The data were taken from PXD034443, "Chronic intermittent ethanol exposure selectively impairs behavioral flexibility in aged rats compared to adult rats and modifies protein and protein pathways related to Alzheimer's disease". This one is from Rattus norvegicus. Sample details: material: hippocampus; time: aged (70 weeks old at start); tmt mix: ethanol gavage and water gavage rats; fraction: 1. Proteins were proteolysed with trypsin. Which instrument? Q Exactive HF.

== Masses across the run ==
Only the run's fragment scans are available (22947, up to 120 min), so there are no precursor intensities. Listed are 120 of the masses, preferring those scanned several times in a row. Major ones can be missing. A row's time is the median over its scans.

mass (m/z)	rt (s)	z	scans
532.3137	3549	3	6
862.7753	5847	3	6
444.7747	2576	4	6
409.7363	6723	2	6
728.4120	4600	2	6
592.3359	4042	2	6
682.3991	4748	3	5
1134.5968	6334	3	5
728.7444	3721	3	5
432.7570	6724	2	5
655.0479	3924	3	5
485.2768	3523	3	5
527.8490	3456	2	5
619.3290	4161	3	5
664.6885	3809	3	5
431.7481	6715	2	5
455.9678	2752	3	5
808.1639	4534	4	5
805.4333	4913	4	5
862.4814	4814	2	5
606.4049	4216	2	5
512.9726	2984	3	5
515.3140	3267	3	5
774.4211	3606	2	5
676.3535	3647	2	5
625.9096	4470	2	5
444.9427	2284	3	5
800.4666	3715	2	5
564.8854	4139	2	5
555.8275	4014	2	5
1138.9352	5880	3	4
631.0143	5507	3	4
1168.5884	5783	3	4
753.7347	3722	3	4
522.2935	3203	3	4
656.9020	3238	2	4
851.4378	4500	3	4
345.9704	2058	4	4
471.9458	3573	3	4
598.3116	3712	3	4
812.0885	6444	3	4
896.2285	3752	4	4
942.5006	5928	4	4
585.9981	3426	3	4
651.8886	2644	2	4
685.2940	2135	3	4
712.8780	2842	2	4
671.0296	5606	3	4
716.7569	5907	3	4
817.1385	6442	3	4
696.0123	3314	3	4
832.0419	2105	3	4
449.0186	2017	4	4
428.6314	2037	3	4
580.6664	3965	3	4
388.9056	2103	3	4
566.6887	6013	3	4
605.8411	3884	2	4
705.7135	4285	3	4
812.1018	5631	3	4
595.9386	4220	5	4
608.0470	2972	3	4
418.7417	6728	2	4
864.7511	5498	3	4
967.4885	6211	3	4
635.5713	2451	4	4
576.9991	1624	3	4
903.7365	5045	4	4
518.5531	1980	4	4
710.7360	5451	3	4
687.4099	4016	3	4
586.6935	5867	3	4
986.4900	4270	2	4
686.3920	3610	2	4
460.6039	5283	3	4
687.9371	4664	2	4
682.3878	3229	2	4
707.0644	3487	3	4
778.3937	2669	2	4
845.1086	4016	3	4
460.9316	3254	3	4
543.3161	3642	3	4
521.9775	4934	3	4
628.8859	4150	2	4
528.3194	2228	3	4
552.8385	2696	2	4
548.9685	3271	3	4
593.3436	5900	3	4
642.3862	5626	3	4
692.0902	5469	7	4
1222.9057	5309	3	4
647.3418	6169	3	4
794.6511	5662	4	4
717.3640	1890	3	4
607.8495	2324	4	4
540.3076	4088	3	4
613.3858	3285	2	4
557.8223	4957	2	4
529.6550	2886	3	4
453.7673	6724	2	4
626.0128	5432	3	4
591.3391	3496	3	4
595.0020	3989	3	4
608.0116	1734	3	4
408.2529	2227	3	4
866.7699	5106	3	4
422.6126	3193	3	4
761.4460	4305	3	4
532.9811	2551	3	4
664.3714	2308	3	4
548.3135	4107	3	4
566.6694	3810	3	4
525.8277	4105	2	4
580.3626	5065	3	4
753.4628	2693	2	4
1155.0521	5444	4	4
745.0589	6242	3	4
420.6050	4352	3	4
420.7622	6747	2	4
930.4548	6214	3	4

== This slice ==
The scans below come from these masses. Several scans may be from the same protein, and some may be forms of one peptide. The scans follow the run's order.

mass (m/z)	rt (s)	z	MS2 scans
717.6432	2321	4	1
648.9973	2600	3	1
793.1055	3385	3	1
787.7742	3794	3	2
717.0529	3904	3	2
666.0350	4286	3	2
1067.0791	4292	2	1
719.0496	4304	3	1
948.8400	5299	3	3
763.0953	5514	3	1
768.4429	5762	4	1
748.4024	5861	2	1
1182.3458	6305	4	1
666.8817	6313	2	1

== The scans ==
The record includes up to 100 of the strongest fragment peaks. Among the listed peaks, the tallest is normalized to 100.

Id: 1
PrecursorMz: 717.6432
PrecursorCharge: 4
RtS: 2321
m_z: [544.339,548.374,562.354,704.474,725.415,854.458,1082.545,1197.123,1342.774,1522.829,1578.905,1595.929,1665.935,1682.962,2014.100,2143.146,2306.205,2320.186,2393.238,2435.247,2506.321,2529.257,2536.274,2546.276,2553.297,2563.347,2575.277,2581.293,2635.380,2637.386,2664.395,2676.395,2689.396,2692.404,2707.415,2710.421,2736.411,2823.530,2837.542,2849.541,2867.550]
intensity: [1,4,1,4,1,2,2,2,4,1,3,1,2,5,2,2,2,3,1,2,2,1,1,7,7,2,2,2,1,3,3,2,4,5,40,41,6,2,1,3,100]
ID: (+304.21)-GLSYETTESPRPVGQAADRPK(+304.21) [0.99]
Protein: Reticulon-1 (Rtn1, Q64548)
Marked peaks: y2 548.37 | y3 704.47 | y10 1342.77 | y12 1595.93 | y13 1682.96 | y16 2014.10 | y17 2143.15 | y18 2306.21 | y19 2393.24 | y19^2 1197.12 | y20 2506.32 | b3 562.35 | b4 725.42 | b5 854.46 | b18^2 1082.55 | b19 2320.19 | y12-NH3 1578.91 | y13-NH3 1665.94 | b3-H2O 544.34 | p 2867.55

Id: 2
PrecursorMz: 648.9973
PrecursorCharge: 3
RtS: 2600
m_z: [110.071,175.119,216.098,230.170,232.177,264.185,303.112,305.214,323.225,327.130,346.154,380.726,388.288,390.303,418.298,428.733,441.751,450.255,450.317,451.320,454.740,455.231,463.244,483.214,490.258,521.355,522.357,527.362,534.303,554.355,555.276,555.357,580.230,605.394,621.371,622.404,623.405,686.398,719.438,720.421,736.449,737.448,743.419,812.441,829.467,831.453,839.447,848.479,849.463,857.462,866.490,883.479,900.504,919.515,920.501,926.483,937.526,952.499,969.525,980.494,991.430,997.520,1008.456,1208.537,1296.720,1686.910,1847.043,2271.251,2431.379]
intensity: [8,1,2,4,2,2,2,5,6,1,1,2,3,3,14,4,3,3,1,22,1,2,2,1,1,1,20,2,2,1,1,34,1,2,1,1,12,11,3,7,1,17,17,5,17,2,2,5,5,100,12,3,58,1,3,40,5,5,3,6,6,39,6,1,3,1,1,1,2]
ID: (+304.21)-IHMGNC(+47.98)AENTAK(+304.21) [0.90]
Protein: Acetyl-CoA acetyltransferase, mitochondrial (Acat1, P17764)
Marked peaks: y1 451.32 | y2 522.36 | y3 623.41 | y4 737.45 | y5 866.49 | y6 937.53 | b1 418.30 | b2 555.36 | b3 686.40 | b4 743.42 | b5 857.46 | b6 1008.46 | b8 1208.54 | y3-H2O 605.39 | y4-H2O 719.44 | y4-NH3 720.42 | y5-H2O 848.48 | y5-NH3 849.46 | y6-H2O 919.52 | y6-NH3 920.50 | b5-H2O 839.45 | b6-NH3 991.43 | a1 390.30 | a2 527.36 | a5 829.47 | NT internal 216.10 | MGN internal 303.11 | imm. H 110.07 | whole tag 305.21

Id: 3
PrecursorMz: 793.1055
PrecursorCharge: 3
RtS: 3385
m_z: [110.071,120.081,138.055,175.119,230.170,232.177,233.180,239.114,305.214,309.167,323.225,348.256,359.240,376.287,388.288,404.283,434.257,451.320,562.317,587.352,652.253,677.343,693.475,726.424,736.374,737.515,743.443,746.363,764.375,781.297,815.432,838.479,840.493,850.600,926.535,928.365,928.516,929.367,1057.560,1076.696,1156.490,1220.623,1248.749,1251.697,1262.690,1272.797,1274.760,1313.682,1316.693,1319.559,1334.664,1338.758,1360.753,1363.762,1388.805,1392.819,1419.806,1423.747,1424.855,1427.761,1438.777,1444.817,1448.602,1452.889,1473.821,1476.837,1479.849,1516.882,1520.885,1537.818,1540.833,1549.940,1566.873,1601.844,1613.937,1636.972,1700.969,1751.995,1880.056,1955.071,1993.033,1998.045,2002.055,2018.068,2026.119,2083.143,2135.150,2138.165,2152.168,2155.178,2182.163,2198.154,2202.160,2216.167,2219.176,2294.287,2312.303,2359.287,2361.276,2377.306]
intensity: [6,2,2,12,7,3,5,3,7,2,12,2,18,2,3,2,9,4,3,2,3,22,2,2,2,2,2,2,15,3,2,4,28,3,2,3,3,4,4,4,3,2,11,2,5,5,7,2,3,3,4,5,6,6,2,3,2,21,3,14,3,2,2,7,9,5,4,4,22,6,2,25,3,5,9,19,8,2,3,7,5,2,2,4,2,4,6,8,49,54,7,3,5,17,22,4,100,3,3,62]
ID: (+304.21)-EQDSPPM(+15.99)K(+304.21)PGVLDAIR [0.99]
Protein: Reticulon-1 (Rtn1, Q64548)
Marked peaks: y1 175.12 | y3 359.24 | y5 587.35 | y7 743.44 | y8 840.49 | y9 1272.80 | y11 1516.88 | y12 1613.94 | y13 1700.97 | b1 434.26 | b2 562.32 | b3 677.34 | b4 764.38 | b8 1537.82 | y11-CH4SO 1452.89 | y12-CH4SO 1549.94 | y13-CH4SO 1636.97 | y14-CH4SO 1752.00 | y15-CH4SO 1880.06 | b4-H2O 746.36 | b8-CH4SO 1473.82 | b13-CH4SO 1955.07 | b13-NH3 2002.06 | b14-CH4SO 2026.12 | p 2377.31 | whole tag 305.21

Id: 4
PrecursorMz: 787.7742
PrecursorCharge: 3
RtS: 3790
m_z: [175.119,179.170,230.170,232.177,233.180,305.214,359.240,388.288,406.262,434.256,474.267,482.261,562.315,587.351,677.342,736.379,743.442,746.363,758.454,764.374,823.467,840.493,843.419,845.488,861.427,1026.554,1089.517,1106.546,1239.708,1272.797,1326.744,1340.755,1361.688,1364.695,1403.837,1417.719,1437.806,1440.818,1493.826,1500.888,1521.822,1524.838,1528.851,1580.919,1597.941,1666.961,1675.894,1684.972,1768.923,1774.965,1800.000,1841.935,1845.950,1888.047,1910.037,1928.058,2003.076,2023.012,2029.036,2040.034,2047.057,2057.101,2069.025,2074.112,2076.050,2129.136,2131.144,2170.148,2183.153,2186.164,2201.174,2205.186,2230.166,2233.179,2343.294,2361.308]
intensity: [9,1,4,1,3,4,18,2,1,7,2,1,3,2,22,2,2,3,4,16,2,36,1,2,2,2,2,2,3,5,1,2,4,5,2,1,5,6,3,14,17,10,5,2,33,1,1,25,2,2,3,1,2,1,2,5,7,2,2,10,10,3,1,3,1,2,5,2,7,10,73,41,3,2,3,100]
Relative to scan 3, this peptide measures about 15.99 Da lighter. The peaks in common include that scan's b3, b4, y1, y3, y5, y7, y8 and y9. Shifted by that mass: that scan's b8 to 1521.82, y11 to 1500.89, y12 to 1597.94, y13 to 1684.97.
ID: (+304.21)-EQDSPPMK(+304.21)PGVLDAIR [0.99]
Protein: Reticulon-1 (Rtn1, Q64548)
Marked peaks: y1 175.12 | y3 359.24 | y4 474.27 | y5 587.35 | y7 743.44 | y8 840.49 | y9 1272.80 | y10 1403.84 | y11 1500.89 | y12 1597.94 | y13 1684.97 | y14 1800.00 | y15 1928.06 | b1 434.26 | b2 562.32 | b3 677.34 | b4 764.37 | b5 861.43 | b7 1089.52 | b8 1521.82 | b10 1675.89 | b11 1774.97 | b12 1888.05 | b13 2003.08 | b14 2074.11 | y8-NH3 823.47 | y12-NH3 1580.92 | y13-H2O 1666.96 | y15-H2O 1910.04 | b4-H2O 746.36 | b5-H2O 843.42 | b14-NH3 2057.10 | a1 406.26 | a4 736.38 | a8 1493.83 | p 2361.31 | PGVLD internal 482.26 | PPMK(+304.21) internal 758.45 | whole tag 305.21

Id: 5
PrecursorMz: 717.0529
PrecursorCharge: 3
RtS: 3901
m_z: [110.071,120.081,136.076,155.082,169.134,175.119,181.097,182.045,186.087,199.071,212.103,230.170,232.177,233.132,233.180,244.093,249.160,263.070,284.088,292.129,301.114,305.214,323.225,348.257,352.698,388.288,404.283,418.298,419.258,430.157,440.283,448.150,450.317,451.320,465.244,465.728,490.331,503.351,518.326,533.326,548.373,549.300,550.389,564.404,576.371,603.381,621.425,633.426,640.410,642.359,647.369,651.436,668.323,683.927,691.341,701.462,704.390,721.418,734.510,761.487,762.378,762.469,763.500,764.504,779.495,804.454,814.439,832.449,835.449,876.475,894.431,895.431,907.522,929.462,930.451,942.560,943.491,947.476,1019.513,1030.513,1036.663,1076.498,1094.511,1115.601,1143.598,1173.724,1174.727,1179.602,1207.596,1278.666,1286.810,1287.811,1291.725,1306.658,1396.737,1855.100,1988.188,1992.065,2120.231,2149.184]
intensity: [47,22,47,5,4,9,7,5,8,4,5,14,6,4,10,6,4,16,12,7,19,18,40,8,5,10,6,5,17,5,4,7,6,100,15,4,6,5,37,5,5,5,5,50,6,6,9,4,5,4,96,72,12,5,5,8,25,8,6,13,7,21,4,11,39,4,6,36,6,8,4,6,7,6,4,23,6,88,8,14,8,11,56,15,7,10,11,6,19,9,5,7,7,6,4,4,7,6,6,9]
ID: (+304.21)-NVEGQDM(+15.99)LYQSLK(+304.21) [0.99]
Protein: AP-2 complex subunit beta (Ap2b1, P62944)
Marked peaks: y1 451.32 | y2 564.40 | y3 651.44 | y4 779.50 | y5 942.56 | b1 419.26 | b2 518.33 | b3 647.37 | b4 704.39 | b5 832.45 | b6 947.48 | b7 1094.51 | b8 1207.60 | y3-H2O 633.43 | y4-H2O 761.49 | y4-NH3 762.47 | b5-H2O 814.44 | b6-H2O 929.46 | b6-NH3 930.45 | b7-CH4SO 1030.51 | b7-H2O 1076.50 | b8-CH4SO 1143.60 | b9-CH4SO 1306.66 | a2 490.33 | a5 804.45 | a8 1179.60 | GQ internal 186.09 | QD internal 244.09 | DM(+15.99) internal 263.07 | YQ internal 292.13 | GQD internal 301.11 | EGQD internal 430.16 | GQDM(+15.99) internal 448.15 | imm. Y 136.08 | whole tag 305.21

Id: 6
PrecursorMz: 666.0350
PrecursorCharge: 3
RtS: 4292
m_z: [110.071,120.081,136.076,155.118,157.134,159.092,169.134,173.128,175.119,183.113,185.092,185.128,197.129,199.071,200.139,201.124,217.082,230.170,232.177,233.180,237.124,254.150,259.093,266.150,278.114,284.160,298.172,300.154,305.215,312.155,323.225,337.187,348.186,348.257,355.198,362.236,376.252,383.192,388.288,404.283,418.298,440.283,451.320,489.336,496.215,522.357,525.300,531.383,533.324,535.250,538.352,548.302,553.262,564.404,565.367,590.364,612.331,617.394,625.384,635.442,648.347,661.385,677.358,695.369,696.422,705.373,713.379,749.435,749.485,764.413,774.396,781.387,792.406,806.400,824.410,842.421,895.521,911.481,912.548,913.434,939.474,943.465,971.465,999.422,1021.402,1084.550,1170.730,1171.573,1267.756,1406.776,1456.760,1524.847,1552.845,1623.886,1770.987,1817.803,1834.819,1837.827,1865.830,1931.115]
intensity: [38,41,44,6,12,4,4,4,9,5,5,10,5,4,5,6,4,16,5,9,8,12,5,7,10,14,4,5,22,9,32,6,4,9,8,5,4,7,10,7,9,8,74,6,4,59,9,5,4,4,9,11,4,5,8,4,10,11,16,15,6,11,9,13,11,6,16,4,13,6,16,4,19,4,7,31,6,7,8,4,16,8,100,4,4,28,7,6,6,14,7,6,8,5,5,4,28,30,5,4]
ID: (+304.21)-GYSTEEIYNLAK(+304.21) [0.99]
Protein: Zinc finger protein 638 (Zfp638, A0ABK0LYF2)
Marked peaks: y1 451.32 | y2 522.36 | y3 635.44 | y4 749.49 | y5 912.55 | b1 362.24 | b2 525.30 | b3 612.33 | b4 713.38 | b5 842.42 | b6 971.47 | b7 1084.55 | y5-NH3 895.52 | b4-H2O 695.37 | b5-H2O 824.41 | a6 943.47 | imm. Y 136.08 | whole tag 305.22

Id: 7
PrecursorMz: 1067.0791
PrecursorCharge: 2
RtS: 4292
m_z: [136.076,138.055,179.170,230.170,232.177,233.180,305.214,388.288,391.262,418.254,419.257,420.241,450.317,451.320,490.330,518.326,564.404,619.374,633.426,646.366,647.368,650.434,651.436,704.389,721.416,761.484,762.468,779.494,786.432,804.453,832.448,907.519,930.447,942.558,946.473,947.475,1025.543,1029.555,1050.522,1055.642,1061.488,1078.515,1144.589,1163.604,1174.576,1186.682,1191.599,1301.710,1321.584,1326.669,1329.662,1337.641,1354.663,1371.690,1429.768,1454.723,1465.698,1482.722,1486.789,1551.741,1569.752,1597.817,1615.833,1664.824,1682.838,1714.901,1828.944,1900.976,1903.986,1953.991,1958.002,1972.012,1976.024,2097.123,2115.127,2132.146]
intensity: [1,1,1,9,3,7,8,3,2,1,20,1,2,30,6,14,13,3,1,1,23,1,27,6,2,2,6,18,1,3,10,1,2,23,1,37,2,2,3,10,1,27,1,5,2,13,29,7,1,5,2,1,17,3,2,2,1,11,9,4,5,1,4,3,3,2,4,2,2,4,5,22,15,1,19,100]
Against scan 5, this peptide measures about 15.99 Da lighter. Recurring here: that scan's b4, b5, b6, y1, y2, y3, y4 and y5. Moved by the same mass: scan 5's b7 to 1078.52, b8 to 1191.60.
ID: (+304.21)-NVEGQDMLYQSLK(+304.21) [0.99]
Protein: AP-2 complex subunit beta (Ap2b1, P62944)
Marked peaks: y1 451.32 | y2 564.40 | y3 651.44 | y4 779.49 | y5 942.56 | y6 1055.64 | y7 1186.68 | y8 1301.71 | y9 1429.77 | y10 1486.79 | y11 1615.83 | y12 1714.90 | b1 419.26 | b2 518.33 | b3 647.37 | b4 704.39 | b5 832.45 | b6 947.48 | b7 1078.52 | b8 1191.60 | b9 1354.66 | b10 1482.72 | b11 1569.75 | b12 1682.84 | y3-H2O 633.43 | y4-H2O 761.48 | y4-NH3 762.47 | y11-H2O 1597.82 | b6-NH3 930.45 | b7-NH3 1061.49 | b8-NH3 1174.58 | b9-NH3 1337.64 | b10-NH3 1465.70 | b11-H2O 1551.74 | b12-H2O 1664.82 | a1 391.26 | a2 490.33 | a3 619.37 | a5 804.45 | a7 1050.52 | a8 1163.60 | a9 1326.67 | a10 1454.72 | imm. Y 136.08 | whole tag 305.21

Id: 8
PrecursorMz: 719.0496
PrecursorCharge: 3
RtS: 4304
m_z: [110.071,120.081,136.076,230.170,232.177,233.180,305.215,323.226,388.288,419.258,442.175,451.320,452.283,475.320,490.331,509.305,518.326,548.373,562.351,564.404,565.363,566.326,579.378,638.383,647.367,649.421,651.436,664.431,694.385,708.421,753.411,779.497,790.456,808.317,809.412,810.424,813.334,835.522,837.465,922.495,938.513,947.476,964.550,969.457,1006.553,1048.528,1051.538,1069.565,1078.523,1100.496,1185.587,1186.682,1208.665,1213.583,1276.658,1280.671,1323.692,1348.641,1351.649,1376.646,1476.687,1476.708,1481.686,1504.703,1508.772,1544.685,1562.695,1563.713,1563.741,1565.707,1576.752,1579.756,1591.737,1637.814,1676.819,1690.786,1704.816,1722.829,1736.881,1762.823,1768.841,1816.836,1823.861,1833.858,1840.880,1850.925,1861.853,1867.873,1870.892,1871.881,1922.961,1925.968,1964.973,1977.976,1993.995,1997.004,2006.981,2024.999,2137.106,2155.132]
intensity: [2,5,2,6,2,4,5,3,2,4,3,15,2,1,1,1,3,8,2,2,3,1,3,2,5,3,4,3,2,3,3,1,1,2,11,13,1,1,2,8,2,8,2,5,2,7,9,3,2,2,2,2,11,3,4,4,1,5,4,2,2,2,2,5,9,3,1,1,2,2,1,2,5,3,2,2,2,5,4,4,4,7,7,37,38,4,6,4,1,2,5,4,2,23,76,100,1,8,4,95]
ID: (+304.21)-NVEGQDMLYQSLK(+304.21) with a sodium ion in place of a proton (+21.982 Da) (unlocalised) [0.40]
Protein: AP-2 complex subunit beta (Ap2b1, P62944), if the peptide is right
Marked peaks: y1 451.32 | y2 564.40 | y3 651.44 | y4 779.50 | y7 1186.68 | y8 1323.69 | y10 1508.77 | y11 1637.81 | y12 1736.88 | b1 419.26 | b2 518.33 | b3 647.37 | b6 969.46 | b7 1100.50 | b8 1213.58 | b9 1376.65 | b10 1504.70 | b11 1591.74 | b12 1704.82 | a2 490.33 | a8 1185.59 | a9 1348.64 | a10 1476.71 | a11 1563.74 | a12 1676.82 | p 2155.13 | imm. Y 136.08 | whole tag 305.22

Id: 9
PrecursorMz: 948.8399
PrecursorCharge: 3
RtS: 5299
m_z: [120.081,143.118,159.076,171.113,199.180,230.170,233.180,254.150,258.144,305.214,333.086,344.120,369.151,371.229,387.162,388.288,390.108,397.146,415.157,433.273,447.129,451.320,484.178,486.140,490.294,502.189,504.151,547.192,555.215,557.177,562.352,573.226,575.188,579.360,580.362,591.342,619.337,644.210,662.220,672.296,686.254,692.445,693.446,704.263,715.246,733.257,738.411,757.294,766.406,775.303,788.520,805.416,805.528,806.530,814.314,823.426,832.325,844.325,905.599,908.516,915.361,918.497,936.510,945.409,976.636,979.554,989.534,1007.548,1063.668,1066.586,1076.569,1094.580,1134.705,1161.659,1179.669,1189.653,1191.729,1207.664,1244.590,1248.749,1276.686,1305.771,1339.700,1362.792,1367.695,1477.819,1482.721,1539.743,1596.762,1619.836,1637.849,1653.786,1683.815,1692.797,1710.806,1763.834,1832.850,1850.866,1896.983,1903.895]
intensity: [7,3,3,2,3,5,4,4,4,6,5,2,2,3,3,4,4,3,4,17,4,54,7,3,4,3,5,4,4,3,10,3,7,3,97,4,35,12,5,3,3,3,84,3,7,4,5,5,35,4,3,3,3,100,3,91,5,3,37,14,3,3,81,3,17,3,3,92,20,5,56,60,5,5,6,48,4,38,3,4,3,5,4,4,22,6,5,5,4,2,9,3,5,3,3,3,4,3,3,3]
ID: (+304.21)-QGEFGLASIC(+57.02)N(+0.98)GGGGASAVLIEK(+304.21) [0.99]
Protein: Acetyl-CoA acetyltransferase, mitochondrial (Acat1, P17764)
Marked peaks: y1 451.32 | y2 580.36 | y3 693.45 | y4 806.53 | y5 905.60 | y6 976.64 | y7 1063.67 | y8 1134.71 | y9 1191.73 | y10 1248.75 | y11 1305.77 | y12 1362.79 | y13 1477.82 | y14 1637.85 | b1 433.27 | b2 490.29 | b3 619.34 | b4 766.41 | b5 823.43 | b6 936.51 | b7 1007.55 | b8 1094.58 | b9 1207.66 | b10 1367.70 | b11 1482.72 | b12 1539.74 | b13 1596.76 | b14 1653.79 | b15 1710.81 | y2-H2O 562.35 | y4-H2O 788.52 | y14-H2O 1619.84 | b5-H2O 805.42 | b6-H2O 918.50 | b7-H2O 989.53 | b8-H2O 1076.57 | b9-H2O 1189.65 | b15-H2O 1692.80 | b16-H2O 1763.83 | b17-H2O 1850.87 | a3 591.34 | a4 738.41 | a6 908.52 | a7 979.55 | a8 1066.59 | a9 1179.67 | a10 1339.70 | GL-CO internal 143.12 | AS internal 159.08 | GL internal 171.11 | SAV internal 258.14 | C(+57.02)N(+0.98)G internal 333.09 | SAVL internal 371.23 | C(+57.02)N(+0.98)GG internal 390.11 | imm. F 120.08 | whole tag 305.21

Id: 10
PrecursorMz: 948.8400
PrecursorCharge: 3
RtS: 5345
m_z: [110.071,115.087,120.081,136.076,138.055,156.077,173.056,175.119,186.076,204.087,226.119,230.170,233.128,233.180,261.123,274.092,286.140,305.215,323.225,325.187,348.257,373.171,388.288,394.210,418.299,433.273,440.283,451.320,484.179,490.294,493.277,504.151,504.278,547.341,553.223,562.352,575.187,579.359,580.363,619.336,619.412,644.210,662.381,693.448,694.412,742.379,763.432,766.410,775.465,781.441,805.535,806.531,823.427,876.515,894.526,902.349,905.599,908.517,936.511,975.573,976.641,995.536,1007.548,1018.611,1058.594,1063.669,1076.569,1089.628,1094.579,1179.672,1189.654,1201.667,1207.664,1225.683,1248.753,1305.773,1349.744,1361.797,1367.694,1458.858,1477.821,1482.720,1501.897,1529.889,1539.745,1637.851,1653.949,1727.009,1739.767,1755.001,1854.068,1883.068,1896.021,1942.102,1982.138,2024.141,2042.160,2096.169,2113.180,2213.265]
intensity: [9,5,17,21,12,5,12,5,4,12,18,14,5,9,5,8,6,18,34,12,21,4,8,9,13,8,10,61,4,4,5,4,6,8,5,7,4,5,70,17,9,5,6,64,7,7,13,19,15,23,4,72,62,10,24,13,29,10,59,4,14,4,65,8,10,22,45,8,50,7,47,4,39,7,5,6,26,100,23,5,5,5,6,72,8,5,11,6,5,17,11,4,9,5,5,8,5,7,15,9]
Same precursor as scan 9. Shared peaks include scan 9's y4, y5, y6, y7, y10, y11, y13 and y14.
ID: (+304.21)-QGEFGLASIC(+57.02)N(+0.98)GGGGASAVLIEK(+304.21) [0.98]
Protein: Acetyl-CoA acetyltransferase, mitochondrial (Acat1, P17764)
Marked peaks: y1 451.32 | y2 580.36 | y3 693.45 | y4 806.53 | y5 905.60 | y6 976.64 | y7 1063.67 | y10 1248.75 | y11 1305.77 | y13 1477.82 | y14 1637.85 | b1 433.27 | b2 490.29 | b3 619.34 | b4 766.41 | b5 823.43 | b6 936.51 | b7 1007.55 | b8 1094.58 | b9 1207.66 | b10 1367.69 | b11 1482.72 | b12 1539.75 | y2-H2O 562.35 | b8-H2O 1076.57 | b9-H2O 1189.65 | a6 908.52 | a9 1179.67 | N(+0.98)G internal 173.06 | imm. F 120.08 | whole tag 305.22

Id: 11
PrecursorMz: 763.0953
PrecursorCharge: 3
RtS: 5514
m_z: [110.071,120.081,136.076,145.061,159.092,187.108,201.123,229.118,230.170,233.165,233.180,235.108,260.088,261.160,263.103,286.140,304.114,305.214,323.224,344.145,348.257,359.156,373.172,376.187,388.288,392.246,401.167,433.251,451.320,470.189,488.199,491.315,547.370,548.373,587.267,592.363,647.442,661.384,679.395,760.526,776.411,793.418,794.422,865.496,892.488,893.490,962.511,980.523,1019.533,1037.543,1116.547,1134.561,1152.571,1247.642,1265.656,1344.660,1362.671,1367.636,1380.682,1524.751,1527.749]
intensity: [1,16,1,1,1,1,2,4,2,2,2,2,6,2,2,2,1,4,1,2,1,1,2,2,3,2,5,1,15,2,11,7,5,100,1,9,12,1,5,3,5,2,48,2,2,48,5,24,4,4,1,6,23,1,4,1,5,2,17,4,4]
ID: (+304.21)-SVTSDVSGDLDFLVPK(+304.21) [0.99]
Protein: Zinc finger protein 638 (Zfp638, A0ABK0LYF2)
Marked peaks: y1 451.32 | y2 548.37 | y3 647.44 | y4 760.53 | b1 392.25 | b2 491.32 | b3 592.36 | b4 679.40 | b5 794.42 | b6 893.49 | b7 980.52 | b8 1037.54 | b9 1152.57 | b10 1265.66 | b11 1380.68 | b12 1527.75 | b4-H2O 661.38 | b5-H2O 776.41 | b7-H2O 962.51 | b8-H2O 1019.53 | b9-H2O 1134.56 | b10-H2O 1247.64 | b11-H2O 1362.67 | a6 865.50 | SG internal 145.06 | VS internal 187.11 | VT internal 201.12 | DL internal 229.12 | FL-CO internal 233.17 | DF-CO internal 235.11 | SGD internal 260.09 | FL internal 261.16 | DF internal 263.10 | GDL internal 286.14 | TSD internal 304.11 | DLD internal 344.15 | DVSG internal 359.16 | SGDL internal 373.17 | LDF internal 376.19 | GDLD internal 401.17 | imm. F 120.08 | whole tag 305.21

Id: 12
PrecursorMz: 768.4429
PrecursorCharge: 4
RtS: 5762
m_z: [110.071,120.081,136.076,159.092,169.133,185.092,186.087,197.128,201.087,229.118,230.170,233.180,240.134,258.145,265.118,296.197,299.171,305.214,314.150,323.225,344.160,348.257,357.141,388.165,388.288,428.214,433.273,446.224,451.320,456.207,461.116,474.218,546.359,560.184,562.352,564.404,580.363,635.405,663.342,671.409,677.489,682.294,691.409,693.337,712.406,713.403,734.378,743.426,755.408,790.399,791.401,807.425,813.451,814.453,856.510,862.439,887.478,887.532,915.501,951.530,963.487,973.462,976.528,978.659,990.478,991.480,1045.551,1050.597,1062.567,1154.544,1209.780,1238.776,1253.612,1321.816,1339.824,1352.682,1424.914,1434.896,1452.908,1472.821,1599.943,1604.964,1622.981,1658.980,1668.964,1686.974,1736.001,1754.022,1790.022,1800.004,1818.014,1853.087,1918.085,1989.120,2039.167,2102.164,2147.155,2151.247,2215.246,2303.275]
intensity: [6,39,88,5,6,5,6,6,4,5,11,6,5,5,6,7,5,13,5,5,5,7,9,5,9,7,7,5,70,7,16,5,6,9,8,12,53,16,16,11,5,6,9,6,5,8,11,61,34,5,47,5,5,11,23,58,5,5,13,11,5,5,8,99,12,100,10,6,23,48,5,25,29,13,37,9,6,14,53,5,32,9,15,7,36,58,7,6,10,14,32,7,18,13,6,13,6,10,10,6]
ID: (+304.21)-QIK(+304.21)PYTLM(+15.99)SMVANLLYEK(+304.21) [0.95]
Protein: Proteasome subunit beta type-3 (Psmb3, P40112)
Marked peaks: y1 451.32 | y2 580.36 | y3 743.43 | y4 856.51 | b1 433.27 | b2 546.36 | b3 978.66 | b5 1238.78 | b6 1339.82 | b7 1452.91 | b8 1599.94 | b9 1686.97 | b10 1818.01 | b13 2102.16 | b14 2215.25 | y2-H2O 562.35 | b6-H2O 1321.82 | b7-H2O 1434.90 | b9-CH4SO 1622.98 | b9-H2O 1668.96 | b10-CH4SO 1754.02 | b10-H2O 1800.00 | b11-CH4SO 1853.09 | b14-CH4SO 2151.25 | a7 1424.91 | a9 1658.98 | a10 1790.02 | AN internal 186.09 | YT internal 265.12 | ANL internal 299.17 | imm. Y 136.08 | whole tag 305.21

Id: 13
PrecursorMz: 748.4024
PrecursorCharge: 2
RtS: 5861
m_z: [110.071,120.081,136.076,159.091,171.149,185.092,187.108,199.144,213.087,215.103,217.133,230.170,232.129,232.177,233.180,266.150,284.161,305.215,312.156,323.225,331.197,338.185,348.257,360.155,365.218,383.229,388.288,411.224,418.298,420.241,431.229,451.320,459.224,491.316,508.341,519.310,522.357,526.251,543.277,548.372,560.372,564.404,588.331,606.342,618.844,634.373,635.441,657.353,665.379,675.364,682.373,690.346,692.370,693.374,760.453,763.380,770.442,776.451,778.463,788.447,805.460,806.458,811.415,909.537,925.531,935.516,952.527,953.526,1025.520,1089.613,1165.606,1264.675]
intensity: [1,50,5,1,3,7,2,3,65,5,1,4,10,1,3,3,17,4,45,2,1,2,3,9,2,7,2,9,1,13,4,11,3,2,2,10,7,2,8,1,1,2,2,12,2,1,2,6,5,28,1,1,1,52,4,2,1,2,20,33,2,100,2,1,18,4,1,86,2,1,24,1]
ID: (+304.21)-DVSSLFPDVVN [0.99]
Protein: AP-2 complex subunit beta (Ap2b1, P62944)
Marked peaks: y2 232.13 | y3 331.20 | y5 543.28 | y6 690.35 | b1 420.24 | b2 519.31 | b3 606.34 | b4 693.37 | b5 806.46 | b6 953.53 | b8 1165.61 | b9 1264.68 | y2-NH3 215.10 | y5-NH3 526.25 | b3-H2O 588.33 | b4-H2O 675.36 | b5-H2O 788.45 | b6-H2O 935.52 | a2 491.32 | a4 665.38 | a5 778.46 | a6 925.53 | VV-CO internal 171.15 | PD-CO internal 185.09 | VS internal 187.11 | VV internal 199.14 | PD internal 213.09 | PDV internal 312.16 | FPD internal 360.16 | PDVV internal 411.22 | FPDV internal 459.22 | imm. F 120.08 | whole tag 305.22

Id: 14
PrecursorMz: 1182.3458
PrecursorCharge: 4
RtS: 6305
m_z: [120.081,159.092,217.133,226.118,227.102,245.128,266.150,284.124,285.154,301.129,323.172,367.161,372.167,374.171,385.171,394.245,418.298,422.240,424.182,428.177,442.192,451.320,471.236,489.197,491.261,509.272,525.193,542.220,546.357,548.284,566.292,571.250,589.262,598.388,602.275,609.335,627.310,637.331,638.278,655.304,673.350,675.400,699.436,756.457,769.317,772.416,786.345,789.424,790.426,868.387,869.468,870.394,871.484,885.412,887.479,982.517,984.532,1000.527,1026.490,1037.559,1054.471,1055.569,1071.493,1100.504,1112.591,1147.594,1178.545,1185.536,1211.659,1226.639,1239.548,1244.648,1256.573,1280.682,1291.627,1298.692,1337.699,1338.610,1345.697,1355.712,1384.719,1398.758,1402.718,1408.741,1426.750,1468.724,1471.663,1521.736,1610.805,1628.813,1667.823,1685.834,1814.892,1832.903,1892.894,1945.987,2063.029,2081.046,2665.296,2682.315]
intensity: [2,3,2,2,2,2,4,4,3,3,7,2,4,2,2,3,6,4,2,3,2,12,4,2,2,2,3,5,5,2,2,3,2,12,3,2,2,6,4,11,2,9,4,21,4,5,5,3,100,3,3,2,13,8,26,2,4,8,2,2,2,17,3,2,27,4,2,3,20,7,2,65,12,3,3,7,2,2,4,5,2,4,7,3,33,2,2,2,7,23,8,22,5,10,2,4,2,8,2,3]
ID: (+304.21)-LQEDPPAGVSGAPSENNIMVWNAVIFGPEGTPFEDGTFK(+304.21) [0.99]
Protein: Ubiquitin-conjugating enzyme E2A (Ube2a, A0A0G2K8F7)
Marked peaks: y1 451.32 | y2 598.39 | y3 699.44 | y4 756.46 | y5 871.48 | y6 1000.53 | y7 1147.59 | y8 1244.65 | y9 1345.70 | y9^2 673.35 | y10 1402.72 | y12 1628.81 | y13 1685.83 | y14 1832.90 | y15 1945.99 | b1 418.30 | b2 546.36 | b3 675.40 | b4 790.43 | b5 887.48 | b6 984.53 | b7 1055.57 | b8 1112.59 | b9 1211.66 | b10 1298.69 | b11 1355.71 | b12 1426.75 | b18 2081.05 | b23 2682.32 | y6-H2O 982.52 | y8-H2O 1226.64 | y13-H2O 1667.82 | y14-H2O 1814.89 | b4-H2O 772.42 | b5-H2O 869.47 | b7-H2O 1037.56 | b10-H2O 1280.68 | b11-H2O 1337.70 | b12-H2O 1408.74 | b18-H2O 2063.03 | b23-NH3 2665.30 | a12 1398.76 | PF-CO internal 217.13 | PAG internal 226.12 | PE internal 227.10 | PF internal 245.13 | PPA internal 266.15 | GPE internal 284.12 | NAV internal 285.15 | WN internal 301.13 | PPAG internal 323.17 | WNA internal 372.17 | PFE internal 374.17 | APSE internal 385.17 | PPAGV internal 422.24 | PSEN internal 428.18 | VWNA internal 471.24 | PFED internal 489.20 | PPAGVS internal 509.27 | PSENN internal 542.22 | PSENNI internal 655.30 | imm. F 120.08 | imm. W 159.09

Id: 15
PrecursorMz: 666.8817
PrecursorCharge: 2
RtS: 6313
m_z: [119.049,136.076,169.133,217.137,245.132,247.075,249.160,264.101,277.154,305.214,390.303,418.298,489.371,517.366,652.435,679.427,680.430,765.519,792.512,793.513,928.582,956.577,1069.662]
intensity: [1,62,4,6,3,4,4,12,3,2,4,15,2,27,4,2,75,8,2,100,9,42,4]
ID: (+304.21)-LVYLYLMN [0.99]
Protein: AP-2 complex subunit beta (Ap2b1, P62944) (or a close relative)
Marked peaks: y2 264.10 | b1 418.30 | b2 517.37 | b3 680.43 | b4 793.51 | b5 956.58 | b6 1069.66 | y2-NH3 247.08 | a1 390.30 | a2 489.37 | a3 652.44 | a4 765.52 | a5 928.58 | LM-CO internal 217.14 | LM internal 245.13 | YL-CO internal 249.16 | YL internal 277.15 | imm. Y 136.08 | whole tag 305.21

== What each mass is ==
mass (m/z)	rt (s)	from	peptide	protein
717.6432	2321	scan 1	(+304.21)-GLSYETTESPRPVGQAADRPK(+304.21)	Rtn1
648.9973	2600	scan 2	(+304.21)-IHMGNC(+47.98)AENTAK(+304.21)	Acat1
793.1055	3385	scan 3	(+304.21)-EQDSPPM(+15.99)K(+304.21)PGVLDAIR	Rtn1
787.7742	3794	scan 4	(+304.21)-EQDSPPMK(+304.21)PGVLDAIR	Rtn1
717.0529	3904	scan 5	(+304.21)-NVEGQDM(+15.99)LYQSLK(+304.21)	Ap2b1
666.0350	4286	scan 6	(+304.21)-GYSTEEIYNLAK(+304.21)	Zfp638
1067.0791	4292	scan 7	(+304.21)-NVEGQDMLYQSLK(+304.21)	Ap2b1
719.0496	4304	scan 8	(+304.21)-NVEGQDMLYQSLK(+304.21) and a sodium ion in place of a proton (+21.982 Da), position not fixed by the fragments (only a guess)	Ap2b1, if the peptide is right
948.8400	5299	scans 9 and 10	(+304.21)-QGEFGLASIC(+57.02)N(+0.98)GGGGASAVLIEK(+304.21)	Acat1
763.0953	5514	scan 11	(+304.21)-SVTSDVSGDLDFLVPK(+304.21)	Zfp638
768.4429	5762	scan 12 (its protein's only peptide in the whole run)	(+304.21)-QIK(+304.21)PYTLM(+15.99)SMVANLLYEK(+304.21)	Psmb3 (rests on one peptide)
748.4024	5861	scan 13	(+304.21)-DVSSLFPDVVN	Ap2b1
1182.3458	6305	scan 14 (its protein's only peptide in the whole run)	(+304.21)-LQEDPPAGVSGAPSENNIMVWNAVIFGPEGTPFEDGTFK(+304.21)	Ube2a (rests on one peptide)
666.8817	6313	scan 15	(+304.21)-LVYLYLMN	Ap2b1 (or a close relative)

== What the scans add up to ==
- Scans 1, 3 and 4: 2 peptides of Reticulon-1 (Rtn1, Q64548). These scans cover residues 363-383 and 482-497 of its 777 residues.
- Scans 2, 9 and 10: 2 peptides of Acetyl-CoA acetyltransferase, mitochondrial (Acat1, P17764). These scans cover residues 188-199 and 401-423 of its 424 residues.
- Scans 5, 7, 13 and 15: 3 peptides of AP-2 complex subunit beta (Ap2b1, P62944). These scans cover residues 46-56, 68-75 and 880-892 of its 937 residues. 1 of the peptides could also come from a close relative. Scan 8 may belong here too.
- Scans 6 and 11: 2 peptides of Zinc finger protein 638 (Zfp638, A0ABK0LYF2). These scans cover residues 1008-1019 and 1949-1964 of its 2017 residues.